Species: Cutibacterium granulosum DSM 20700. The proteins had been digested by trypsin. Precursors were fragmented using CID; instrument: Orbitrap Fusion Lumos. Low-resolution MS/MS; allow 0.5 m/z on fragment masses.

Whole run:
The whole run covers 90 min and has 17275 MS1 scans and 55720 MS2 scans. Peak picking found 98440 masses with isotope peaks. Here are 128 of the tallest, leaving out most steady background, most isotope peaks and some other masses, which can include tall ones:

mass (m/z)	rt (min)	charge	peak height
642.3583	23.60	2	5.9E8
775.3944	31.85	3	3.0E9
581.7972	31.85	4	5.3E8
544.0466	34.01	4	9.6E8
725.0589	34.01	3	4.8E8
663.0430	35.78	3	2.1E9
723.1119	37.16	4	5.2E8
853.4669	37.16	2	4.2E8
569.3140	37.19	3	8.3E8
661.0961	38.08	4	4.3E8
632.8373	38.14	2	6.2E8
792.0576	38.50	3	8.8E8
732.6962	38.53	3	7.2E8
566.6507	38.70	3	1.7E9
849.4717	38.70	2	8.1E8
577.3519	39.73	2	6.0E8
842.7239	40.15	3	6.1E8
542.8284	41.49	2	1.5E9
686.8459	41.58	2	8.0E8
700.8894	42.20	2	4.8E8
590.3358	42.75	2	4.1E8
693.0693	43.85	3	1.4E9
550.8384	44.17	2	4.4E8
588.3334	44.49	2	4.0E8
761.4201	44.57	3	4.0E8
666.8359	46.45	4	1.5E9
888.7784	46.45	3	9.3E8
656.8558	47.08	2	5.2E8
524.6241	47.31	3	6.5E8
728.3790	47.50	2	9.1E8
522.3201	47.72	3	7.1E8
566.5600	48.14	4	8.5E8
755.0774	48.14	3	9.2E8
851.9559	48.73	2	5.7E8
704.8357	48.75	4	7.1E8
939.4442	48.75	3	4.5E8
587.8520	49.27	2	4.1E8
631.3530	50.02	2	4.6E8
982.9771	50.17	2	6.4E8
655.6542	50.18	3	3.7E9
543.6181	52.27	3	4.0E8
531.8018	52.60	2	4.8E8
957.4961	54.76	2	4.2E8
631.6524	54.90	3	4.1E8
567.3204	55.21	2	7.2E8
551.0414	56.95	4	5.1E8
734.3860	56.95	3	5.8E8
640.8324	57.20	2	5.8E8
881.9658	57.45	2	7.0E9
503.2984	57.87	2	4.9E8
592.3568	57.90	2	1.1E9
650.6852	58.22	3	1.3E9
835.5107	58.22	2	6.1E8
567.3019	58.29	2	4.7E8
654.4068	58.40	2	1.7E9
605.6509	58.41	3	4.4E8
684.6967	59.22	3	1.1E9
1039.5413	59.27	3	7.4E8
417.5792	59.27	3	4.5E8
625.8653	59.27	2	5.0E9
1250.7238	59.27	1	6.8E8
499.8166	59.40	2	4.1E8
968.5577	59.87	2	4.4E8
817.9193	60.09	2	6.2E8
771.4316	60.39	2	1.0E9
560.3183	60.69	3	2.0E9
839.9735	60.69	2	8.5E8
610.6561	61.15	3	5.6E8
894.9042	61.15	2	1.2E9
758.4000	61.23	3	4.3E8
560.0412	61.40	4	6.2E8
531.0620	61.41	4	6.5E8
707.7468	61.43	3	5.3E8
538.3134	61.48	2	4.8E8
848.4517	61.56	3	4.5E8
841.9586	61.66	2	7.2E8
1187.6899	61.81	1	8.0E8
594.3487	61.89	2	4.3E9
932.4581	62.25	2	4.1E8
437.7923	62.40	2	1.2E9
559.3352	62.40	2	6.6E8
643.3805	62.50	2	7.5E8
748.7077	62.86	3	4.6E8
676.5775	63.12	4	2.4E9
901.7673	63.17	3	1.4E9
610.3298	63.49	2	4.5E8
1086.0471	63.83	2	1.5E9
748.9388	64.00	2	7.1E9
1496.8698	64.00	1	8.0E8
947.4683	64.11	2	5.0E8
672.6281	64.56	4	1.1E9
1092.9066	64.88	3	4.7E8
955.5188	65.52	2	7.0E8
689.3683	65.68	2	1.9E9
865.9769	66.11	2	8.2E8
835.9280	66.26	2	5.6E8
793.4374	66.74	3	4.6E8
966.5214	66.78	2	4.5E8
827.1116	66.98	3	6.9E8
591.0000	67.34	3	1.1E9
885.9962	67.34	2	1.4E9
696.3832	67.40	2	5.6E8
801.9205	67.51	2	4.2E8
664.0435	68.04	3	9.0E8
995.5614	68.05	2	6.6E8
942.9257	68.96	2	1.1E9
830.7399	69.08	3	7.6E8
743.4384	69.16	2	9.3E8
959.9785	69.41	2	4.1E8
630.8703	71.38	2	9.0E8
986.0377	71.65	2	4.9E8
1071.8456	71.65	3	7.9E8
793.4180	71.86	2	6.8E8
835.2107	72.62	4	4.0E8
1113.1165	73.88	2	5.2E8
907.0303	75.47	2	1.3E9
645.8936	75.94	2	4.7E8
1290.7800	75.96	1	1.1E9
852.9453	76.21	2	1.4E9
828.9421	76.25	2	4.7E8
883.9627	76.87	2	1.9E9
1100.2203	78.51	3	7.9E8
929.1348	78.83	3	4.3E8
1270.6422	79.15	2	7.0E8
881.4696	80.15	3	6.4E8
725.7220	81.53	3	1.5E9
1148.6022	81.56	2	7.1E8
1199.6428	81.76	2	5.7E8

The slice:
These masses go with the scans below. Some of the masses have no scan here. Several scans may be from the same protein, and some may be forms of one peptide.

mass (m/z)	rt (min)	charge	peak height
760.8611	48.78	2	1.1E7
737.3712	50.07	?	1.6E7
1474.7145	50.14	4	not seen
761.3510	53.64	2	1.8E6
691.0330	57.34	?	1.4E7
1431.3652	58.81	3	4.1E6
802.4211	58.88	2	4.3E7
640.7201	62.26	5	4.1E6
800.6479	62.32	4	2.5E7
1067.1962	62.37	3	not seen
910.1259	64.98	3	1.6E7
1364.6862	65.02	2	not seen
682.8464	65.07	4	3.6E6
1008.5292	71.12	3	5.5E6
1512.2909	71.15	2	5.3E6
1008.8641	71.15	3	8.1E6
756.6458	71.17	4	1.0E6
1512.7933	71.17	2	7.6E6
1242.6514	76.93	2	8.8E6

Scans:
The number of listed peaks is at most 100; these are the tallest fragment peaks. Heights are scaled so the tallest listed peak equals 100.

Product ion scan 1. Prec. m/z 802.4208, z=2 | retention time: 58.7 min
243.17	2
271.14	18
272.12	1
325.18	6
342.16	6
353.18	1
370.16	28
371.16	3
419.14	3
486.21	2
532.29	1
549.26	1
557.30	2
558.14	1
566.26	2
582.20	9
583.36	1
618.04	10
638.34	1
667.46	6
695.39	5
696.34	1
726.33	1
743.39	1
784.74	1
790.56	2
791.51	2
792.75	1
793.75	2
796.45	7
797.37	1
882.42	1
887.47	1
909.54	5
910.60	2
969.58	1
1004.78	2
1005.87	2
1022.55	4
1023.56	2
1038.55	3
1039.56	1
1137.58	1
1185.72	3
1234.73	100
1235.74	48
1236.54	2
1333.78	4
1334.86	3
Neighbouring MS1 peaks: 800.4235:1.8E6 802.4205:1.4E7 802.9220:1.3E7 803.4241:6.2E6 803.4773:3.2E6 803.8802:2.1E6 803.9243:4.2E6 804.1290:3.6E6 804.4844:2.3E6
Candidate sequences:
#1 GNVVPVEITIYEDR [0.99]
Explained peaks: b3 at 271.14; a4 at 342.16; b4 at 370.16; b4 iso1 at 371.16; y3 at 419.14; b6 at 566.26; y4 at 582.20; y4 iso1 at 583.36; y10^2+ at 618.04; y6 at 796.45; y6 iso1 at 797.37; b10 at 1022.55; b10 iso1 at 1023.56; y8 at 1038.55; y8 iso1 at 1039.56; b11 at 1185.72; y10 at 1234.73; y10 iso1 at 1235.74; y11 at 1333.78; y11 iso1 at 1334.86

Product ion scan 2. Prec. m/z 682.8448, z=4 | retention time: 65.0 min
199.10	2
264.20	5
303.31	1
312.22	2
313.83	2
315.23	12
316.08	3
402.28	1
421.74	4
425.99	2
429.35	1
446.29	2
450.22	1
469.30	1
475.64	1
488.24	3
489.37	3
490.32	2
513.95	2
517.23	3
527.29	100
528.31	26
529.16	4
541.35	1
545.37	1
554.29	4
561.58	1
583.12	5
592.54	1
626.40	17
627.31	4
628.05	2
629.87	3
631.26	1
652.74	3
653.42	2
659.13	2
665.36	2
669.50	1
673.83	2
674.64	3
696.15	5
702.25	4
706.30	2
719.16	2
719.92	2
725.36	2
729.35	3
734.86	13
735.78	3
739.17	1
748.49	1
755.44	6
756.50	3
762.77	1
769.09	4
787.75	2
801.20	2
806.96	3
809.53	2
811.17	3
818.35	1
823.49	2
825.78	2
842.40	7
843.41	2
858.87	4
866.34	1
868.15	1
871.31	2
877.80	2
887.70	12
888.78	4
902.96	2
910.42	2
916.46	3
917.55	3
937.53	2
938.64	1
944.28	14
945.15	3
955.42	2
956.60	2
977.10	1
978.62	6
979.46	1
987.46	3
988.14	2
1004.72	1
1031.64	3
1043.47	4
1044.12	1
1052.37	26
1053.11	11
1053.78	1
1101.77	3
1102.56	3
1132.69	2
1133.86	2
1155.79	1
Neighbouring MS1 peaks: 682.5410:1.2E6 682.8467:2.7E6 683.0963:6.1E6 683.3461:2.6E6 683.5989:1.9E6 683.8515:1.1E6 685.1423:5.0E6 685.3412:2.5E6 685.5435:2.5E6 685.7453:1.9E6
Candidate sequences:
#1 VGAAVEHALEESWGHSLLSEVPDPAK [0.99]
Explained peaks: y3 at 315.23; y8^2+ at 421.74; y5 or b6 at 527.29; y6 at 626.40; y6 iso1 at 627.31; y20^3+ or b21^3+ at 734.86; y7 at 755.44; y7 iso1 at 756.50; y8 at 842.40; y8 iso1 at 843.41; b17^2+ at 887.70; y9-H2O at 937.53; y9-H2O iso1 at 938.64; b18^2+ at 944.28; b19^2+ at 987.46; b20^2+ at 1052.37

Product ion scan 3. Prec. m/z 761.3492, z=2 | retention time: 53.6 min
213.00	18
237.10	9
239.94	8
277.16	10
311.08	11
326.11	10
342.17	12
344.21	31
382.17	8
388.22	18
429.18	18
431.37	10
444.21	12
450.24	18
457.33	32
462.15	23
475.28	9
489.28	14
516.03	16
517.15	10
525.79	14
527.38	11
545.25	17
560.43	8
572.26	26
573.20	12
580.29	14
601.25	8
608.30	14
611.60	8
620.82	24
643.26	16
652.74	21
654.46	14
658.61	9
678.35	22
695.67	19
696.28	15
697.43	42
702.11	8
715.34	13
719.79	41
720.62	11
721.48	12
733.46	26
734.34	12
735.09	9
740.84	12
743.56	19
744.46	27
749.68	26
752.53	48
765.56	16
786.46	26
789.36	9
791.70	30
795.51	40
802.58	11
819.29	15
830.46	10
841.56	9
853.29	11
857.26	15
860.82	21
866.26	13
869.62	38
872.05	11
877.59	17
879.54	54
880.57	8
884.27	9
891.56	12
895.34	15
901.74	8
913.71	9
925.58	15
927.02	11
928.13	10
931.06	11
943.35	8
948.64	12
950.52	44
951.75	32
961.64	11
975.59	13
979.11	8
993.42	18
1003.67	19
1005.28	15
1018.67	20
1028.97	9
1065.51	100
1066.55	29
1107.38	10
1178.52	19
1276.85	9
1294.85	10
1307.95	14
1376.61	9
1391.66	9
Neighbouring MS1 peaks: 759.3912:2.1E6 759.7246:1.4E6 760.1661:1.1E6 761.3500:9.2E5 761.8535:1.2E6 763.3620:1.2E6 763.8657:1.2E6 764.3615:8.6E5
Candidate sequences:
#1 MPDLN[Deamidated]ANSVETAMK [0.99]
Explained peaks: b3-H2O at 326.11; b3 at 344.21; a4 at 429.18; y4 at 450.24; b4 at 457.33; b5 at 572.26; b5 iso1 at 573.20; b6 at 643.26; y6 at 678.35; parent-H2O^2+ at 752.53; y7 at 765.56; y8 at 879.54; y8 iso1 at 880.57; y9 at 950.52; y10 at 1065.51; y10 iso1 at 1066.55; y11 at 1178.52

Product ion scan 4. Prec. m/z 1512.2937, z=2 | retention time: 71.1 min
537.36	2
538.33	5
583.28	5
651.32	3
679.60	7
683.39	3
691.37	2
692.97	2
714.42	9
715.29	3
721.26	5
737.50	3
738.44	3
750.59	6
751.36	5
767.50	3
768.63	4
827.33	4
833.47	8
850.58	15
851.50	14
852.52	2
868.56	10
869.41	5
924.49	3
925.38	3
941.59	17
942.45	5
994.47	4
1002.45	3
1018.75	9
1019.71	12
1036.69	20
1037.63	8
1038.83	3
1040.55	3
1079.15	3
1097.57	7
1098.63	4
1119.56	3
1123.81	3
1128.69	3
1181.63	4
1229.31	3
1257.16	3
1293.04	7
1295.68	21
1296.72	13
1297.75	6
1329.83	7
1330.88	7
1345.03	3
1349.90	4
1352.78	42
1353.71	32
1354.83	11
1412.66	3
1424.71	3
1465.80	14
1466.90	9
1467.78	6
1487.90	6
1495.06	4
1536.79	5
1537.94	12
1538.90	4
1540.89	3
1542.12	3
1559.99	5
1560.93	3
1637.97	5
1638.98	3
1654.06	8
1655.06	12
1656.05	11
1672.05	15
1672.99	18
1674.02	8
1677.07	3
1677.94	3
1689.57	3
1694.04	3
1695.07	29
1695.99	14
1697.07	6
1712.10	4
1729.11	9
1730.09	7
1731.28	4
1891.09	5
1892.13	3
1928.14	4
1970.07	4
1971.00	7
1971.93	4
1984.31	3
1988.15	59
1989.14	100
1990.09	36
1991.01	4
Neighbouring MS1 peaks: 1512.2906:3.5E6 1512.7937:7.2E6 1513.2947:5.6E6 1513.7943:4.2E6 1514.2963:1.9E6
Candidate sequences:
#1 IVLNAGQATPAPPVGTALGPTGVNIMEFC[Carbamidomethyl]K [0.99]
Explained peaks: y4 at 583.28; b7-NH3 at 679.60; y5 at 714.42; y5 iso1 at 715.29; b8-NH3 at 750.59; b8 at 767.50; b9-H2O at 850.58; b9 at 868.56; b9 iso1 at 869.41; y7-NH3 at 924.49; y7 at 941.59; y7 iso1 at 942.45; b11-H2O at 1018.75; b11-NH3 at 1019.71; b11 at 1036.69; b11 iso1 at 1037.63; y8 at 1040.55; y9 at 1097.57; y9 iso1 at 1098.63; y10-NH3 at 1181.63; y11 at 1295.68; y11 iso1 at 1296.72; b14 at 1329.83; b14 iso1 at 1330.88; y27^2+ at 1349.90; y12 at 1352.78; y12 iso1 at 1353.71; y13 at 1465.80; y13 iso1 at 1466.90; b16 at 1487.90; y14 at 1536.79; b17-H2O at 1540.89; y15 at 1637.97; y15 iso1 at 1638.98; b18-H2O at 1654.06; b18-NH3 at 1655.06; b18-NH3 iso1 at 1656.05; b18 at 1672.05; b18 iso1 at 1672.99; y16 at 1695.07; y16 iso1 at 1695.99; b19-NH3 at 1712.10; b19 at 1729.11; b19 iso1 at 1730.09; y18 at 1891.09; y18 iso1 at 1892.13; y19-H2O at 1970.07; y19-NH3 at 1971.00; y19-NH3 iso1 at 1971.93; b22 at 1984.31; y19 at 1988.15

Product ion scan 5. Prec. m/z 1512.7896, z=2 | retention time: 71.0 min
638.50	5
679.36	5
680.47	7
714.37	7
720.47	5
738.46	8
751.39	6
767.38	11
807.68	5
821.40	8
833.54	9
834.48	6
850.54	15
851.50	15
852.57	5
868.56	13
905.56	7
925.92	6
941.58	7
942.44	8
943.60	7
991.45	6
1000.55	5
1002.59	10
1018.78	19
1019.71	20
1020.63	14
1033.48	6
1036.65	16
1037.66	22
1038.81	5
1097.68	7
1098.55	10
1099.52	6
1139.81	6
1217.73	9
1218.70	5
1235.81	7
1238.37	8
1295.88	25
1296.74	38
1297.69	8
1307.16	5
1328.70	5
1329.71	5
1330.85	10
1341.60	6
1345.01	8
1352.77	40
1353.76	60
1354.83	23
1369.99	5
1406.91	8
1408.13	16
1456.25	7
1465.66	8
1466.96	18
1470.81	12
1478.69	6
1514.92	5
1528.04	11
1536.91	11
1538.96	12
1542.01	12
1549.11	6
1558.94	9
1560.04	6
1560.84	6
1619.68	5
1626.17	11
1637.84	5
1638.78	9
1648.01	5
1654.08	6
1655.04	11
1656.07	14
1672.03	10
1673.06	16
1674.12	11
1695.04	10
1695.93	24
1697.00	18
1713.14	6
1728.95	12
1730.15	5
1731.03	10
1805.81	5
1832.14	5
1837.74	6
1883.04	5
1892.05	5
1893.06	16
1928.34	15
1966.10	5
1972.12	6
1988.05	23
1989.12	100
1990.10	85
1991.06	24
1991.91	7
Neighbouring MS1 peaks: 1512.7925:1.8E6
Compared with scan 4, this peptide measures about 0.99 Da heavier. The peaks in common include that scan's b9, b11, b18, b19 and y5.
Candidate sequences:
#1 IVLNAGQATPAPPVGTALGPTGVN[Deamidated]IMEFC[Carbamidomethyl]K [0.85]
#2 another sequence or form [0.15]
Explained peaks: y5 at 714.37; b9-H2O at 850.54; b9-NH3 at 851.50; b9-NH3 iso1 at 852.57; b9 at 868.56; y7 at 942.44; b11-H2O at 1018.78; b11-NH3 at 1019.71; b11-NH3 iso1 at 1020.63; b11 at 1036.65; y9 at 1098.55; y9 iso1 at 1099.52; y11 at 1296.74; y11 iso1 at 1297.69; y12 at 1353.76; y12 iso1 at 1354.83; b15-NH3 at 1369.99; y28^2+ at 1406.91; y13 at 1466.96; b17-NH3 at 1542.01; b17 at 1558.94; b17 iso1 at 1560.04; y15 at 1638.78; b18-H2O at 1654.08; b18-NH3 at 1655.04; b18-NH3 iso1 at 1656.07; b18 at 1672.03; y16 at 1695.93; y16 iso1 at 1697.00; b19 at 1728.95; b19 iso1 at 1730.15; y18 at 1892.05; b22-H2O at 1966.10; y19-NH3 at 1972.12; y19 at 1989.12; y19 iso1 at 1990.10

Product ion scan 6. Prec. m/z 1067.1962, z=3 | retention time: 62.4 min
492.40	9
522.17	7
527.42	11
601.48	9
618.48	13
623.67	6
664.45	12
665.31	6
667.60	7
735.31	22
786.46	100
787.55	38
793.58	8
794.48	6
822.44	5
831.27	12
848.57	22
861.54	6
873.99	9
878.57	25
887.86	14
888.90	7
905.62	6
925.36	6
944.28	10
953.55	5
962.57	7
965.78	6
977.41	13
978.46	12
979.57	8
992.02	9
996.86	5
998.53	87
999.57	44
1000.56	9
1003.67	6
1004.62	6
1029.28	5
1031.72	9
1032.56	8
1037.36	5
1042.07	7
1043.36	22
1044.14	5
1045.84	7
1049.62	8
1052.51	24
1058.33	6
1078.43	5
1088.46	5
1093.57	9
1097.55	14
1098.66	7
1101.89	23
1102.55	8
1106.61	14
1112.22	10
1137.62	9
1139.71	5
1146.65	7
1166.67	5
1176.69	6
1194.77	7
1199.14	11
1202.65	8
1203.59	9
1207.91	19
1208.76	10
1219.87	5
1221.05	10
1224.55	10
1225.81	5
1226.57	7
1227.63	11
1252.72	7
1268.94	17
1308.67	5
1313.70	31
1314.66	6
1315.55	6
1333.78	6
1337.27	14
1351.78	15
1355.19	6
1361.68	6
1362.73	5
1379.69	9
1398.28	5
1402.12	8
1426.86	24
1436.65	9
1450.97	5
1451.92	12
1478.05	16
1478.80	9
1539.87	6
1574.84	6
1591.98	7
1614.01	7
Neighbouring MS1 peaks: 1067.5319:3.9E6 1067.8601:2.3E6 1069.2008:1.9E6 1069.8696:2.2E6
Against scan 2, this peptide measures about 471.22 Da heavier. Recurring here: that scan's b17^2+ and b18^2+. Shifted by that mass: that scan's y3 to 786.46 (y7 here), y6 to 1097.55 (y10 here), y7 to 1226.57 (y11 here), y8 to 1313.70 (y12 here).
Candidate sequences:
#1 VGAAVEHALEESWGHSLLSEVPDPAKEDAR [0.99]
Explained peaks: b6 at 527.42; y5 at 618.48; b7 at 664.45; b7 iso1 at 665.31; y7 at 786.46; b16^2+ at 831.27; b9 at 848.57; b17-H2O^2+ at 878.57; b17^2+ at 887.86; b18^2+ at 944.28; y9 at 998.53; y9 iso1 at 999.57; y10 at 1097.55; y10 iso1 at 1098.66; b21^2+ at 1101.89; b11 at 1106.61; y20^2+ at 1112.22; b23^2+ at 1207.91; y11 at 1226.57; y23^2+ at 1268.94; y12 at 1313.70; y12 iso1 at 1314.66; y24^2+ at 1337.27; b13-H2O at 1361.68; b13-H2O iso1 at 1362.73; b13 at 1379.69; y13 at 1426.86; b14 at 1436.65; b28^2+ or y27-H2O^2+ at 1478.05; y14 at 1539.87

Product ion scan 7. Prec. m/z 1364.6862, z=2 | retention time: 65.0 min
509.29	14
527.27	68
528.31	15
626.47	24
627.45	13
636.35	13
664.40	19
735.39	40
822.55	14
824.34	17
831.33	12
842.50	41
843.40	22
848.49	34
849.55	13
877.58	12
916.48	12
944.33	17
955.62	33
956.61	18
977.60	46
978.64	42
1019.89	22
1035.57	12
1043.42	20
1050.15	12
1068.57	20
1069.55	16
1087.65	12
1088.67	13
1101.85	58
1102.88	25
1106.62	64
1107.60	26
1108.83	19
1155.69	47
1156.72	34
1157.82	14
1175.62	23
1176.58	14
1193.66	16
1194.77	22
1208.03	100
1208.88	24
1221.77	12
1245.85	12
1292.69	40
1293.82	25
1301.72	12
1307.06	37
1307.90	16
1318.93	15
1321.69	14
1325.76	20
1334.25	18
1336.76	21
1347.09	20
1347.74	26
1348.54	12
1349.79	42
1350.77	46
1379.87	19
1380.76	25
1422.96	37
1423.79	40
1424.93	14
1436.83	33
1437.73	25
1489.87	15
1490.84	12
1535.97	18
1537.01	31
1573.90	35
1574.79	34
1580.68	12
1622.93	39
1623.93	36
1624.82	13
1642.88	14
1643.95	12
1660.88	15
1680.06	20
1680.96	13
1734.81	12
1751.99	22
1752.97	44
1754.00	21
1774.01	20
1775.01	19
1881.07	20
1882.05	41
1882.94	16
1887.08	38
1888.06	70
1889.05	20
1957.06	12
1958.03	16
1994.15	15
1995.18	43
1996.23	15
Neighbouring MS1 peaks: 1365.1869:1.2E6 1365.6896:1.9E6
Relative to scan 6, this peptide measures about 471.21 Da lighter. The peaks in common include scan 6's b7, b9, b11, b13 and b14. Moved by the same mass: that scan's y10 to 626.47 (y6 here), y12 to 842.50 (y8 here), y13 to 955.62 (y9 here), y14 to 1068.57 (y10 here).
Candidate sequences:
#1 VGAAVEHALEESWGHSLLSEVPDPAK [0.99]
Explained peaks: b6-H2O or y5-H2O at 509.29; y5 or b6 at 527.27; y6 at 626.47; y6 iso1 at 627.45; a7 at 636.35; b7 at 664.40; b8 at 735.39; y8 at 842.50; y8 iso1 at 843.40; b9 at 848.49; b9 iso1 at 849.55; y9 at 955.62; y9 iso1 at 956.61; b10 at 977.60; y10 at 1068.57; y10 iso1 at 1069.55; b11-H2O at 1088.67; y20^2+ or b21^2+ at 1101.85; b11 at 1106.62; b11 iso1 at 1107.60; y11 at 1155.69; y11 iso1 at 1156.72; b12-H2O at 1175.62; b12-H2O iso1 at 1176.58; b12 at 1193.66; y12 at 1292.69; y12 iso1 at 1293.82; y13 at 1349.79; b13 at 1379.87; b14 at 1436.83; b14 iso1 at 1437.73; y14 at 1535.97; b15 at 1573.90; b15 iso1 at 1574.79; y15 at 1622.93; y15 iso1 at 1623.93; b16-H2O at 1642.88; b16-H2O iso1 at 1643.95; b16 at 1660.88; y16 at 1751.99; b17 at 1774.01; b17 iso1 at 1775.01; y17 at 1881.07; b18 at 1887.08; y18 at 1994.15

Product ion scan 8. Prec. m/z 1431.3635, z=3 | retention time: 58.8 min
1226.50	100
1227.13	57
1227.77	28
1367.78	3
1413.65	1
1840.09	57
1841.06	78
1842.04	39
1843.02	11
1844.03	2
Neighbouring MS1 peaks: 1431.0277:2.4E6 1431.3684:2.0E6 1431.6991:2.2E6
Candidate sequences: unidentified

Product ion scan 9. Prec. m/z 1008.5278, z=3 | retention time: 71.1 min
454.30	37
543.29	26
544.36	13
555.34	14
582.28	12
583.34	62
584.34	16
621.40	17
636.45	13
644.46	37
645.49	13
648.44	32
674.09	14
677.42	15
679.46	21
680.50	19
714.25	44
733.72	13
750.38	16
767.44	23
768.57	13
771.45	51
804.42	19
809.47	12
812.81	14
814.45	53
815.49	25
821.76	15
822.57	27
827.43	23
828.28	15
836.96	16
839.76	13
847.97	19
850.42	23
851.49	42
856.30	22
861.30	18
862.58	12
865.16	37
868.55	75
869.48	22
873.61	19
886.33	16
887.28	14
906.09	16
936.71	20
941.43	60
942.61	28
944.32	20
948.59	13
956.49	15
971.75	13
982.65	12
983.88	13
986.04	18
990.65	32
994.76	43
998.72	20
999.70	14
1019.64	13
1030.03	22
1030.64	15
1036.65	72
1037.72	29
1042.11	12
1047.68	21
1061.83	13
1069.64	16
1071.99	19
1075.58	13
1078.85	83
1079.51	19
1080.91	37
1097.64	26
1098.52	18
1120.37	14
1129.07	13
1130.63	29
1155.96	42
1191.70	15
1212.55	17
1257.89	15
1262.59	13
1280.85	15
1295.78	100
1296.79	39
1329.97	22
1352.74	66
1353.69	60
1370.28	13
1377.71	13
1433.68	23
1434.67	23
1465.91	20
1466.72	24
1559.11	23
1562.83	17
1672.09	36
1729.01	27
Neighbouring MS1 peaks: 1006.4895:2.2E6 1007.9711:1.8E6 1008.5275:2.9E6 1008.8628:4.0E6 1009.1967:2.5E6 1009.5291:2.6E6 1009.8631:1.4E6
Same neutral mass as scan 4, in a different charge state and at about the same time. The peaks in common include that scan's b19, y4, y5, y7, y9, y11, y12 and y13.
Candidate sequences:
#1 IVLNAGQATPAPPVGTALGPTGVNIMEFC[Carbamidomethyl]K [0.99]
Explained peaks: y3 at 454.30; y4 at 583.34; y4 iso1 at 584.34; y11^2+ at 648.44; b7-NH3 at 679.46; y5 at 714.25; b8 at 767.44; b8 iso1 at 768.57; y6-H2O at 809.47; y6 at 827.43; y6 iso1 at 828.28; y16^2+ at 847.97; b9-NH3 at 851.49; b19^2+ at 865.16; b9 at 868.55; b9 iso1 at 869.48; y7 at 941.43; y7 iso1 at 942.61; b10-NH3 at 948.59; y19^2+ at 994.76; b11-NH3 at 1019.64; y20^2+ at 1030.03; b11 at 1036.65; b11 iso1 at 1037.72; b23^2+ at 1042.11; y21^2+ at 1078.85; y9 at 1097.64; y9 iso1 at 1098.52; y22^2+ at 1129.07; b25^2+ at 1155.96; y11 at 1295.78; y11 iso1 at 1296.79; b14 at 1329.97; y12 at 1352.74; y12 iso1 at 1353.69; y13 at 1465.91; b18 at 1672.09; b19 at 1729.01

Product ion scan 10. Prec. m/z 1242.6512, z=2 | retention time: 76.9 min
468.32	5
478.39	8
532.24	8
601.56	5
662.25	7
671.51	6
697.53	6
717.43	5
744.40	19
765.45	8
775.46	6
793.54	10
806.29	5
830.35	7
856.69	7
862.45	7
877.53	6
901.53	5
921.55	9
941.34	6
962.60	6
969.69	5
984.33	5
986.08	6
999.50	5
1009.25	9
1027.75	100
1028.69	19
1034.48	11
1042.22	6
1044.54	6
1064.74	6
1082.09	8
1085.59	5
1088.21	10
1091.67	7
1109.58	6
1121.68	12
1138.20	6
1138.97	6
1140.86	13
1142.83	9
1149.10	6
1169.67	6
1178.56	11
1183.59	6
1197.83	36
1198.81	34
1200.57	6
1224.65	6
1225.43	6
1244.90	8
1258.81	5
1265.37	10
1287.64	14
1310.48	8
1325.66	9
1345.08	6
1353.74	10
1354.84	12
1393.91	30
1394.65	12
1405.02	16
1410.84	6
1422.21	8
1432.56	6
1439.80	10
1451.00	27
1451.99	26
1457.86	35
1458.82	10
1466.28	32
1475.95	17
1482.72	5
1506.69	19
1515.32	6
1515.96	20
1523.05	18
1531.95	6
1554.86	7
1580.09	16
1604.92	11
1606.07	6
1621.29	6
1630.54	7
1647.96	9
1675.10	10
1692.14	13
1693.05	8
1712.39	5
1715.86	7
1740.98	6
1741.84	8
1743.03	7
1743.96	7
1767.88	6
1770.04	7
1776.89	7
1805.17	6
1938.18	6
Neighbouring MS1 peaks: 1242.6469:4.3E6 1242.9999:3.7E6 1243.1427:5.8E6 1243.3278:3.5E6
Candidate sequences:
#1 LGIDEVDYEGPVGLPSVLVEEVR [0.90]
Explained peaks: y4 at 532.24; y13^2+ at 697.53; y6 at 744.40; a8 at 877.53; y9 at 1027.75; y9 iso1 at 1028.69; b9 at 1034.48; b10 at 1091.67; y10 at 1140.86; y11 at 1197.83; b12 at 1287.64; y13 at 1393.91; b14-H2O at 1439.80; y14 at 1451.00; y14 iso1 at 1451.99; b14 at 1457.86; b14 iso1 at 1458.82; b15 at 1554.86; y15 at 1580.09; b17 at 1740.98; b17 iso1 at 1741.84

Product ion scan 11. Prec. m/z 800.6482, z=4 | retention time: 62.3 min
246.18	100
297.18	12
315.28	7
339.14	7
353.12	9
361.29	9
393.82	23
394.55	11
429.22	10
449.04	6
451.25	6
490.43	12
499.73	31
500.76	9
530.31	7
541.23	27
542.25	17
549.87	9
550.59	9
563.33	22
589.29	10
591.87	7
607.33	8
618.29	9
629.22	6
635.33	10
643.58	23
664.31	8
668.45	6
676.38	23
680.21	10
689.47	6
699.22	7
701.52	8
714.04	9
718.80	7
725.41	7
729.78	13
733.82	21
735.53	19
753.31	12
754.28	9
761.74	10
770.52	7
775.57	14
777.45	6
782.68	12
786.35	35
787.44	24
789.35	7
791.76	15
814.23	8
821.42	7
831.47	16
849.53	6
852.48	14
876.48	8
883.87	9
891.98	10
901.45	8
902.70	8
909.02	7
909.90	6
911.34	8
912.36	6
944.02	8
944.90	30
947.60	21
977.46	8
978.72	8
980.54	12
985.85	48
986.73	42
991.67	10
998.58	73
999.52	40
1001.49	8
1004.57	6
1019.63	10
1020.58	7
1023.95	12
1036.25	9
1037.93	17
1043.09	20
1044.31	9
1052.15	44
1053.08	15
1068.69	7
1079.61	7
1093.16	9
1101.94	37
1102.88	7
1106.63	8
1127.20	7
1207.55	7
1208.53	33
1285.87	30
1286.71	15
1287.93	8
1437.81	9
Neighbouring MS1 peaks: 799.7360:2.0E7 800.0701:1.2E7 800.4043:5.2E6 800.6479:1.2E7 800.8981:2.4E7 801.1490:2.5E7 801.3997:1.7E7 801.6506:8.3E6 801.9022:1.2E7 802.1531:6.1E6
Same neutral mass as scan 6, at another charge and at about the same time. Shared peaks include scan 6's b7, b11, b18^2+, b21^2+, b23^2+, y5, y7 and y9.
Candidate sequences:
#1 VGAAVEHALEESWGHSLLSEVPDPAKEDAR [0.99]
Explained peaks: y2 at 246.18; y3 at 361.29; y7^2+ at 393.82; y8^2+ at 451.25; y4 at 490.43; y9^2+ at 499.73; y5 at 618.29; b7 at 664.31; y6 at 689.47; y13^2+ at 714.04; b14^2+ at 718.80; b8 at 735.53; y14^2+ at 770.52; y7 at 786.35; y15^2+ at 814.23; y24^3+ at 891.98; y8 at 901.45; y17^2+ at 911.34; b18^2+ at 944.02; b10 at 977.46; b19-H2O^2+ at 978.72; y9-H2O at 980.54; b28^3+ at 985.85; y27^3+ at 991.67; y9 at 998.58; y9 iso1 at 999.52; b20-H2O^2+ at 1043.09; b20^2+ at 1052.15; y10-H2O at 1079.61; b21^2+ at 1101.94; b11 at 1106.63; b23^2+ at 1207.55

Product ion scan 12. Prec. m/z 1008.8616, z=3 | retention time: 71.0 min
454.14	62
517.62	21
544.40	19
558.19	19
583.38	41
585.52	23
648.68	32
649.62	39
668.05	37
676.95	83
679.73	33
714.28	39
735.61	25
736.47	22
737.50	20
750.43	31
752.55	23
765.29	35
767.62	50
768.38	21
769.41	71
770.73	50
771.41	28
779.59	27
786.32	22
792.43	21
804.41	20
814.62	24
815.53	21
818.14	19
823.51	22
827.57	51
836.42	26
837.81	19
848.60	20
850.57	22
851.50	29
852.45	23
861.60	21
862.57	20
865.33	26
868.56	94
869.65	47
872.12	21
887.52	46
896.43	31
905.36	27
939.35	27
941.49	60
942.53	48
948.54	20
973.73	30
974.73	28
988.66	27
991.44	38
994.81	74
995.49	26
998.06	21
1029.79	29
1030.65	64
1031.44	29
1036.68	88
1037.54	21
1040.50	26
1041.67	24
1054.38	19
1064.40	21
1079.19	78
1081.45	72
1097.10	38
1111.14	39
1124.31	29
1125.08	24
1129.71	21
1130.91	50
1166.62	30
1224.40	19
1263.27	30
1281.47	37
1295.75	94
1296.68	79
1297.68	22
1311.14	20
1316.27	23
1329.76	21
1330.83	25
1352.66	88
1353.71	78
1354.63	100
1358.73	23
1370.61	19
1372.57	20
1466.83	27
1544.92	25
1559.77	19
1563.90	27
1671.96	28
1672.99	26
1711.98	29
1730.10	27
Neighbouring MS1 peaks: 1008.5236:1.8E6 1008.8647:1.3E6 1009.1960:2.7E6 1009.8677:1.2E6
Same neutral mass as scan 5, in a different charge state and at about the same time. Recurring here: scan 5's b9, b11, b18, y5, y7, y11, y12 and y13.
Candidate sequences:
#1 IVLNAGQATPAPPVGTALGPTGVN[Deamidated]IMEFC[Carbamidomethyl]K [0.80]
#2 another sequence or form [0.20]
Explained peaks: y4 at 583.38; y5 at 714.28; b16-H2O^2+ at 735.61; b8 at 767.62; y6 at 827.57; y16^2+ at 848.60; b9-H2O at 850.57; b19^2+ at 865.33; b9 at 868.56; b9 iso1 at 869.65; y7 at 942.53; y20^2+ at 1030.65; b11 at 1036.68; b11 iso1 at 1037.54; y21^2+ at 1079.19; y22^2+ at 1129.71; y11 at 1296.68; y11 iso1 at 1297.68; b14 at 1329.76; y12 at 1353.71; y13 at 1466.83; b18 at 1671.96; b18 iso1 at 1672.99

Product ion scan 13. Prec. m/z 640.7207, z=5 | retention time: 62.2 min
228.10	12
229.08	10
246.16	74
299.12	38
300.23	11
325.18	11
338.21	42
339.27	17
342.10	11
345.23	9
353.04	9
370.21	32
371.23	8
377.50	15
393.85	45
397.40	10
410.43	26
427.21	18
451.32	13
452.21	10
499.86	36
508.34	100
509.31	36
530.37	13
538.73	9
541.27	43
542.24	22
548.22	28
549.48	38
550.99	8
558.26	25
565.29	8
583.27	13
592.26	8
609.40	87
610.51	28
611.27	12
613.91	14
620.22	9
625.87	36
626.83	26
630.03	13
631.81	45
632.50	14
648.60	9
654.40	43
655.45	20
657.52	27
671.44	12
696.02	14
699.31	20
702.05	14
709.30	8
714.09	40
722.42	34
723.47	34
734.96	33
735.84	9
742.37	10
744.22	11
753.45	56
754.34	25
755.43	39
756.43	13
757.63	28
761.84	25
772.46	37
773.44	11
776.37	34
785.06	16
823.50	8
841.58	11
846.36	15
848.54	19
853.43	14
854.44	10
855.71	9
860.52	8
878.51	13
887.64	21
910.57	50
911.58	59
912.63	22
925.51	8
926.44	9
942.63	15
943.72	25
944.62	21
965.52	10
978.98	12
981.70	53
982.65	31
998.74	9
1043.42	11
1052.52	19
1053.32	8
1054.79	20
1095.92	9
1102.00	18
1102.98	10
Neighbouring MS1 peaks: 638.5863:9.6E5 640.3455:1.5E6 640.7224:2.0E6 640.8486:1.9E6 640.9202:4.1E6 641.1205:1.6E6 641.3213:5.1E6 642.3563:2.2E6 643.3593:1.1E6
Same neutral mass as scan 11, in a different charge state and at about the same time. The peaks in common include that scan's y2, y7^2+, y9^2+ and y13^2+.
Candidate sequences:
#1 VGAAVEHALEESWGHSLLSEVPDPAKEDAR [0.99]
Explained peaks: b3 at 228.10; y2 at 246.16; b4 at 299.12; y7^2+ at 393.85; y9^2+ at 499.86; y10^2+ at 549.48; y13^2+ at 714.09; b21^3+ at 734.96; b9 at 848.54; b17^2+ at 887.64

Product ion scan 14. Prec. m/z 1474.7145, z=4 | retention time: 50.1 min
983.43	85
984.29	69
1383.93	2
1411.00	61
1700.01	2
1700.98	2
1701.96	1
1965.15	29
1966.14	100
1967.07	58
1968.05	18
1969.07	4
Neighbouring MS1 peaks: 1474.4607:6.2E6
Candidate sequences: no reliable match

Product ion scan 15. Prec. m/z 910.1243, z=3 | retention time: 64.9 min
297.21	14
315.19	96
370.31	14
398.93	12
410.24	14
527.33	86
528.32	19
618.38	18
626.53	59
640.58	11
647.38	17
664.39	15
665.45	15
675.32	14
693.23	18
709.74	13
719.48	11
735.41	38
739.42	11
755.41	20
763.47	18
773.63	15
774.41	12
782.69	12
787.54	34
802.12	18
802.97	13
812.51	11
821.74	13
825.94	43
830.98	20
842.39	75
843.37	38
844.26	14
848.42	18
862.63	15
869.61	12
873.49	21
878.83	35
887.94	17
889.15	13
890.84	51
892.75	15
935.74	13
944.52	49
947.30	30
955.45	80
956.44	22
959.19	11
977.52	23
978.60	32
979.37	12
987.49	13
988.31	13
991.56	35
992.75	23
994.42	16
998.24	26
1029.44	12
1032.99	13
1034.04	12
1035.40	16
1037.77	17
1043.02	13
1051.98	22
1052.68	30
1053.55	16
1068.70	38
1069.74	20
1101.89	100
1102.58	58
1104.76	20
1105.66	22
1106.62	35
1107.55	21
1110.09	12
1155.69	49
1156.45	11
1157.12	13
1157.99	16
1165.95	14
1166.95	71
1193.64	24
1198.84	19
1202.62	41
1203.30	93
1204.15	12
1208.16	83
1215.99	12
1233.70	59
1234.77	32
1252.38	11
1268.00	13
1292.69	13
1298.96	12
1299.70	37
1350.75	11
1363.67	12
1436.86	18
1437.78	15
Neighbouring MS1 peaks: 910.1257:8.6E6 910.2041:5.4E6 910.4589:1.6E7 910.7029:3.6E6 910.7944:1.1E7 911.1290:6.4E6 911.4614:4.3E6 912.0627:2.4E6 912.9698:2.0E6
Same neutral mass as scan 2, in a different charge state and at about the same time. Recurring here: that scan's b19^2+, b20^2+, y3, y6, y7 and y8.
Candidate sequences:
#1 VGAAVEHALEESWGHSLLSEVPDPAK [0.99]
Explained peaks: y3-H2O at 297.21; y3 at 315.19; a5 at 370.31; y5 or b6 at 527.33; y6 at 626.53; b7 at 664.39; y13^2+ at 675.32; b8 at 735.41; y7 at 755.41; b15^2+ at 787.54; b16^2+ at 830.98; y8 at 842.39; y8 iso1 at 843.37; b9 at 848.42; y9 at 955.45; y9 iso1 at 956.44; b10 at 977.52; b19-H2O^2+ at 978.60; b19^2+ at 987.49; y19^2+ at 1032.99; b20-H2O^2+ at 1043.02; b20^2+ at 1051.98; y10 at 1068.70; y10 iso1 at 1069.74; y20^2+ or b21^2+ at 1101.89; b11 at 1106.62; b11 iso1 at 1107.55; y11 at 1155.69; b12 at 1193.64; y22^2+ at 1215.99; y12 at 1292.69

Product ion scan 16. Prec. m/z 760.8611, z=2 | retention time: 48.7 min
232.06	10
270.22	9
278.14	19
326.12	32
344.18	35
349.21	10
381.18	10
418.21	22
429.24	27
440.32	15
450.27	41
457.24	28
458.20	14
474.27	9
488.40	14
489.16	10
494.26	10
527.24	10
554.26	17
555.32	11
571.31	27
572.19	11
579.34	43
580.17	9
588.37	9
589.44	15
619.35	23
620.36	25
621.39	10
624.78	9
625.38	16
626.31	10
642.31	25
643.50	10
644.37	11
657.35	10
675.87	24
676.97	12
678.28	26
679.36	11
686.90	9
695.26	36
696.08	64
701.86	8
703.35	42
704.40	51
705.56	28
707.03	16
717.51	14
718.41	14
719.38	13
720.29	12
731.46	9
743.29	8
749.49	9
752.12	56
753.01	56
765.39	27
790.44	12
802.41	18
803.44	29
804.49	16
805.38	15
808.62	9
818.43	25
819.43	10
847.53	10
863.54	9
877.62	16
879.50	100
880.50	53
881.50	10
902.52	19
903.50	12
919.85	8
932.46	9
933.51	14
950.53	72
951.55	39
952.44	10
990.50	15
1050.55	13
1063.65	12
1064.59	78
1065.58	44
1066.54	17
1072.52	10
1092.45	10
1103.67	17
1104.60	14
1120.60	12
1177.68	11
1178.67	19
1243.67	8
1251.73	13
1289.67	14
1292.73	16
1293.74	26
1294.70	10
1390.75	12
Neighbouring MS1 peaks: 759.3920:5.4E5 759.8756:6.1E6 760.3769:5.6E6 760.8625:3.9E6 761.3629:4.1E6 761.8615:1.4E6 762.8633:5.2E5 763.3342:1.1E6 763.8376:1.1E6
Compared with scan 3, the neutral mass is about 0.98 Da lighter. Shared peaks include that scan's b3, b4, y4, y6, y7, y8 and y9.
Candidate sequences:
#1 MPDLNANSVETAMK [0.99]
Explained peaks: y2 at 278.14; b3-H2O at 326.12; b3 at 344.18; y3 at 349.21; a4 at 429.24; y4 at 450.27; b4 at 457.24; b5-NH3 at 554.26; b5 at 571.31; b5 iso1 at 572.19; y5 at 579.34; y5 iso1 at 580.17; y11^2+ at 589.44; b6-NH3 at 625.38; b6 at 642.31; b6 iso1 at 643.50; y6 at 678.28; y6 iso1 at 679.36; y13^2+ at 695.26; parent-H2O^2+ at 752.12; y7 at 765.39; y8 at 879.50; y8 iso1 at 880.50; y9-H2O at 932.46; y9-NH3 at 933.51; y9 at 950.53; y9 iso1 at 951.55; y10 at 1064.59; y10 iso1 at 1065.58; y11 at 1177.68; b12 at 1243.67; y12 at 1292.73

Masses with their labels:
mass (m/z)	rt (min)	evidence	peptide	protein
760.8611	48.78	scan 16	MPDLNANSVETAMK	rplK
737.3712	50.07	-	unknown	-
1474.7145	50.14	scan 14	unknown	-
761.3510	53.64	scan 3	MPDLN[Deamidated]ANSVETAMK	rplK
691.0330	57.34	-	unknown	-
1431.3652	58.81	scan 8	unknown	-
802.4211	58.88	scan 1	GNVVPVEITIYEDR	rplK
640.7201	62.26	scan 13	VGAAVEHALEESWGHSLLSEVPDPAKEDAR	gatA
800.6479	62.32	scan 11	VGAAVEHALEESWGHSLLSEVPDPAKEDAR	gatA
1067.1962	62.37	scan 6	VGAAVEHALEESWGHSLLSEVPDPAKEDAR	gatA
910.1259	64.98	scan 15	VGAAVEHALEESWGHSLLSEVPDPAK	gatA
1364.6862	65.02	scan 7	VGAAVEHALEESWGHSLLSEVPDPAK	gatA
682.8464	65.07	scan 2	VGAAVEHALEESWGHSLLSEVPDPAK	gatA
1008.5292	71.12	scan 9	IVLNAGQATPAPPVGTALGPTGVNIMEFC[Carbamidomethyl]K	rplK
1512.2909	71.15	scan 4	IVLNAGQATPAPPVGTALGPTGVNIMEFC[Carbamidomethyl]K	rplK
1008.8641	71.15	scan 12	IVLNAGQATPAPPVGTALGPTGVN[Deamidated]IMEFC[Carbamidomethyl]K (uncertain)	rplK, if the peptide is right
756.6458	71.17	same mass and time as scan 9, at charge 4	IVLNAGQATPAPPVGTALGPTGVNIMEFC[Carbamidomethyl]K	rplK
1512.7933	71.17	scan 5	IVLNAGQATPAPPVGTALGPTGVN[Deamidated]IMEFC[Carbamidomethyl]K	rplK
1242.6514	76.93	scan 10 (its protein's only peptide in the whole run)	LGIDEVDYEGPVGLPSVLVEEVR	PAC2 domain-containing protein (U1FEV0) (rests on one peptide)

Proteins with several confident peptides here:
- Scans 1, 3, 4, 5, 9 and 16: 3 peptides of Large ribosomal subunit protein uL11 (rplK, A0A9X5LUQ3). These scans cover residues 13-42, 53-66 and 115-128 of its 143 residues. Scan 12 may belong here too.
- Scans 2, 6, 7, 11, 13 and 15: 2 peptides of Glutamyl-tRNA(Gln) amidotransferase subunit A (gatA, A0A9X5LTY4). These scans cover residues 472-501 of its 501 residues.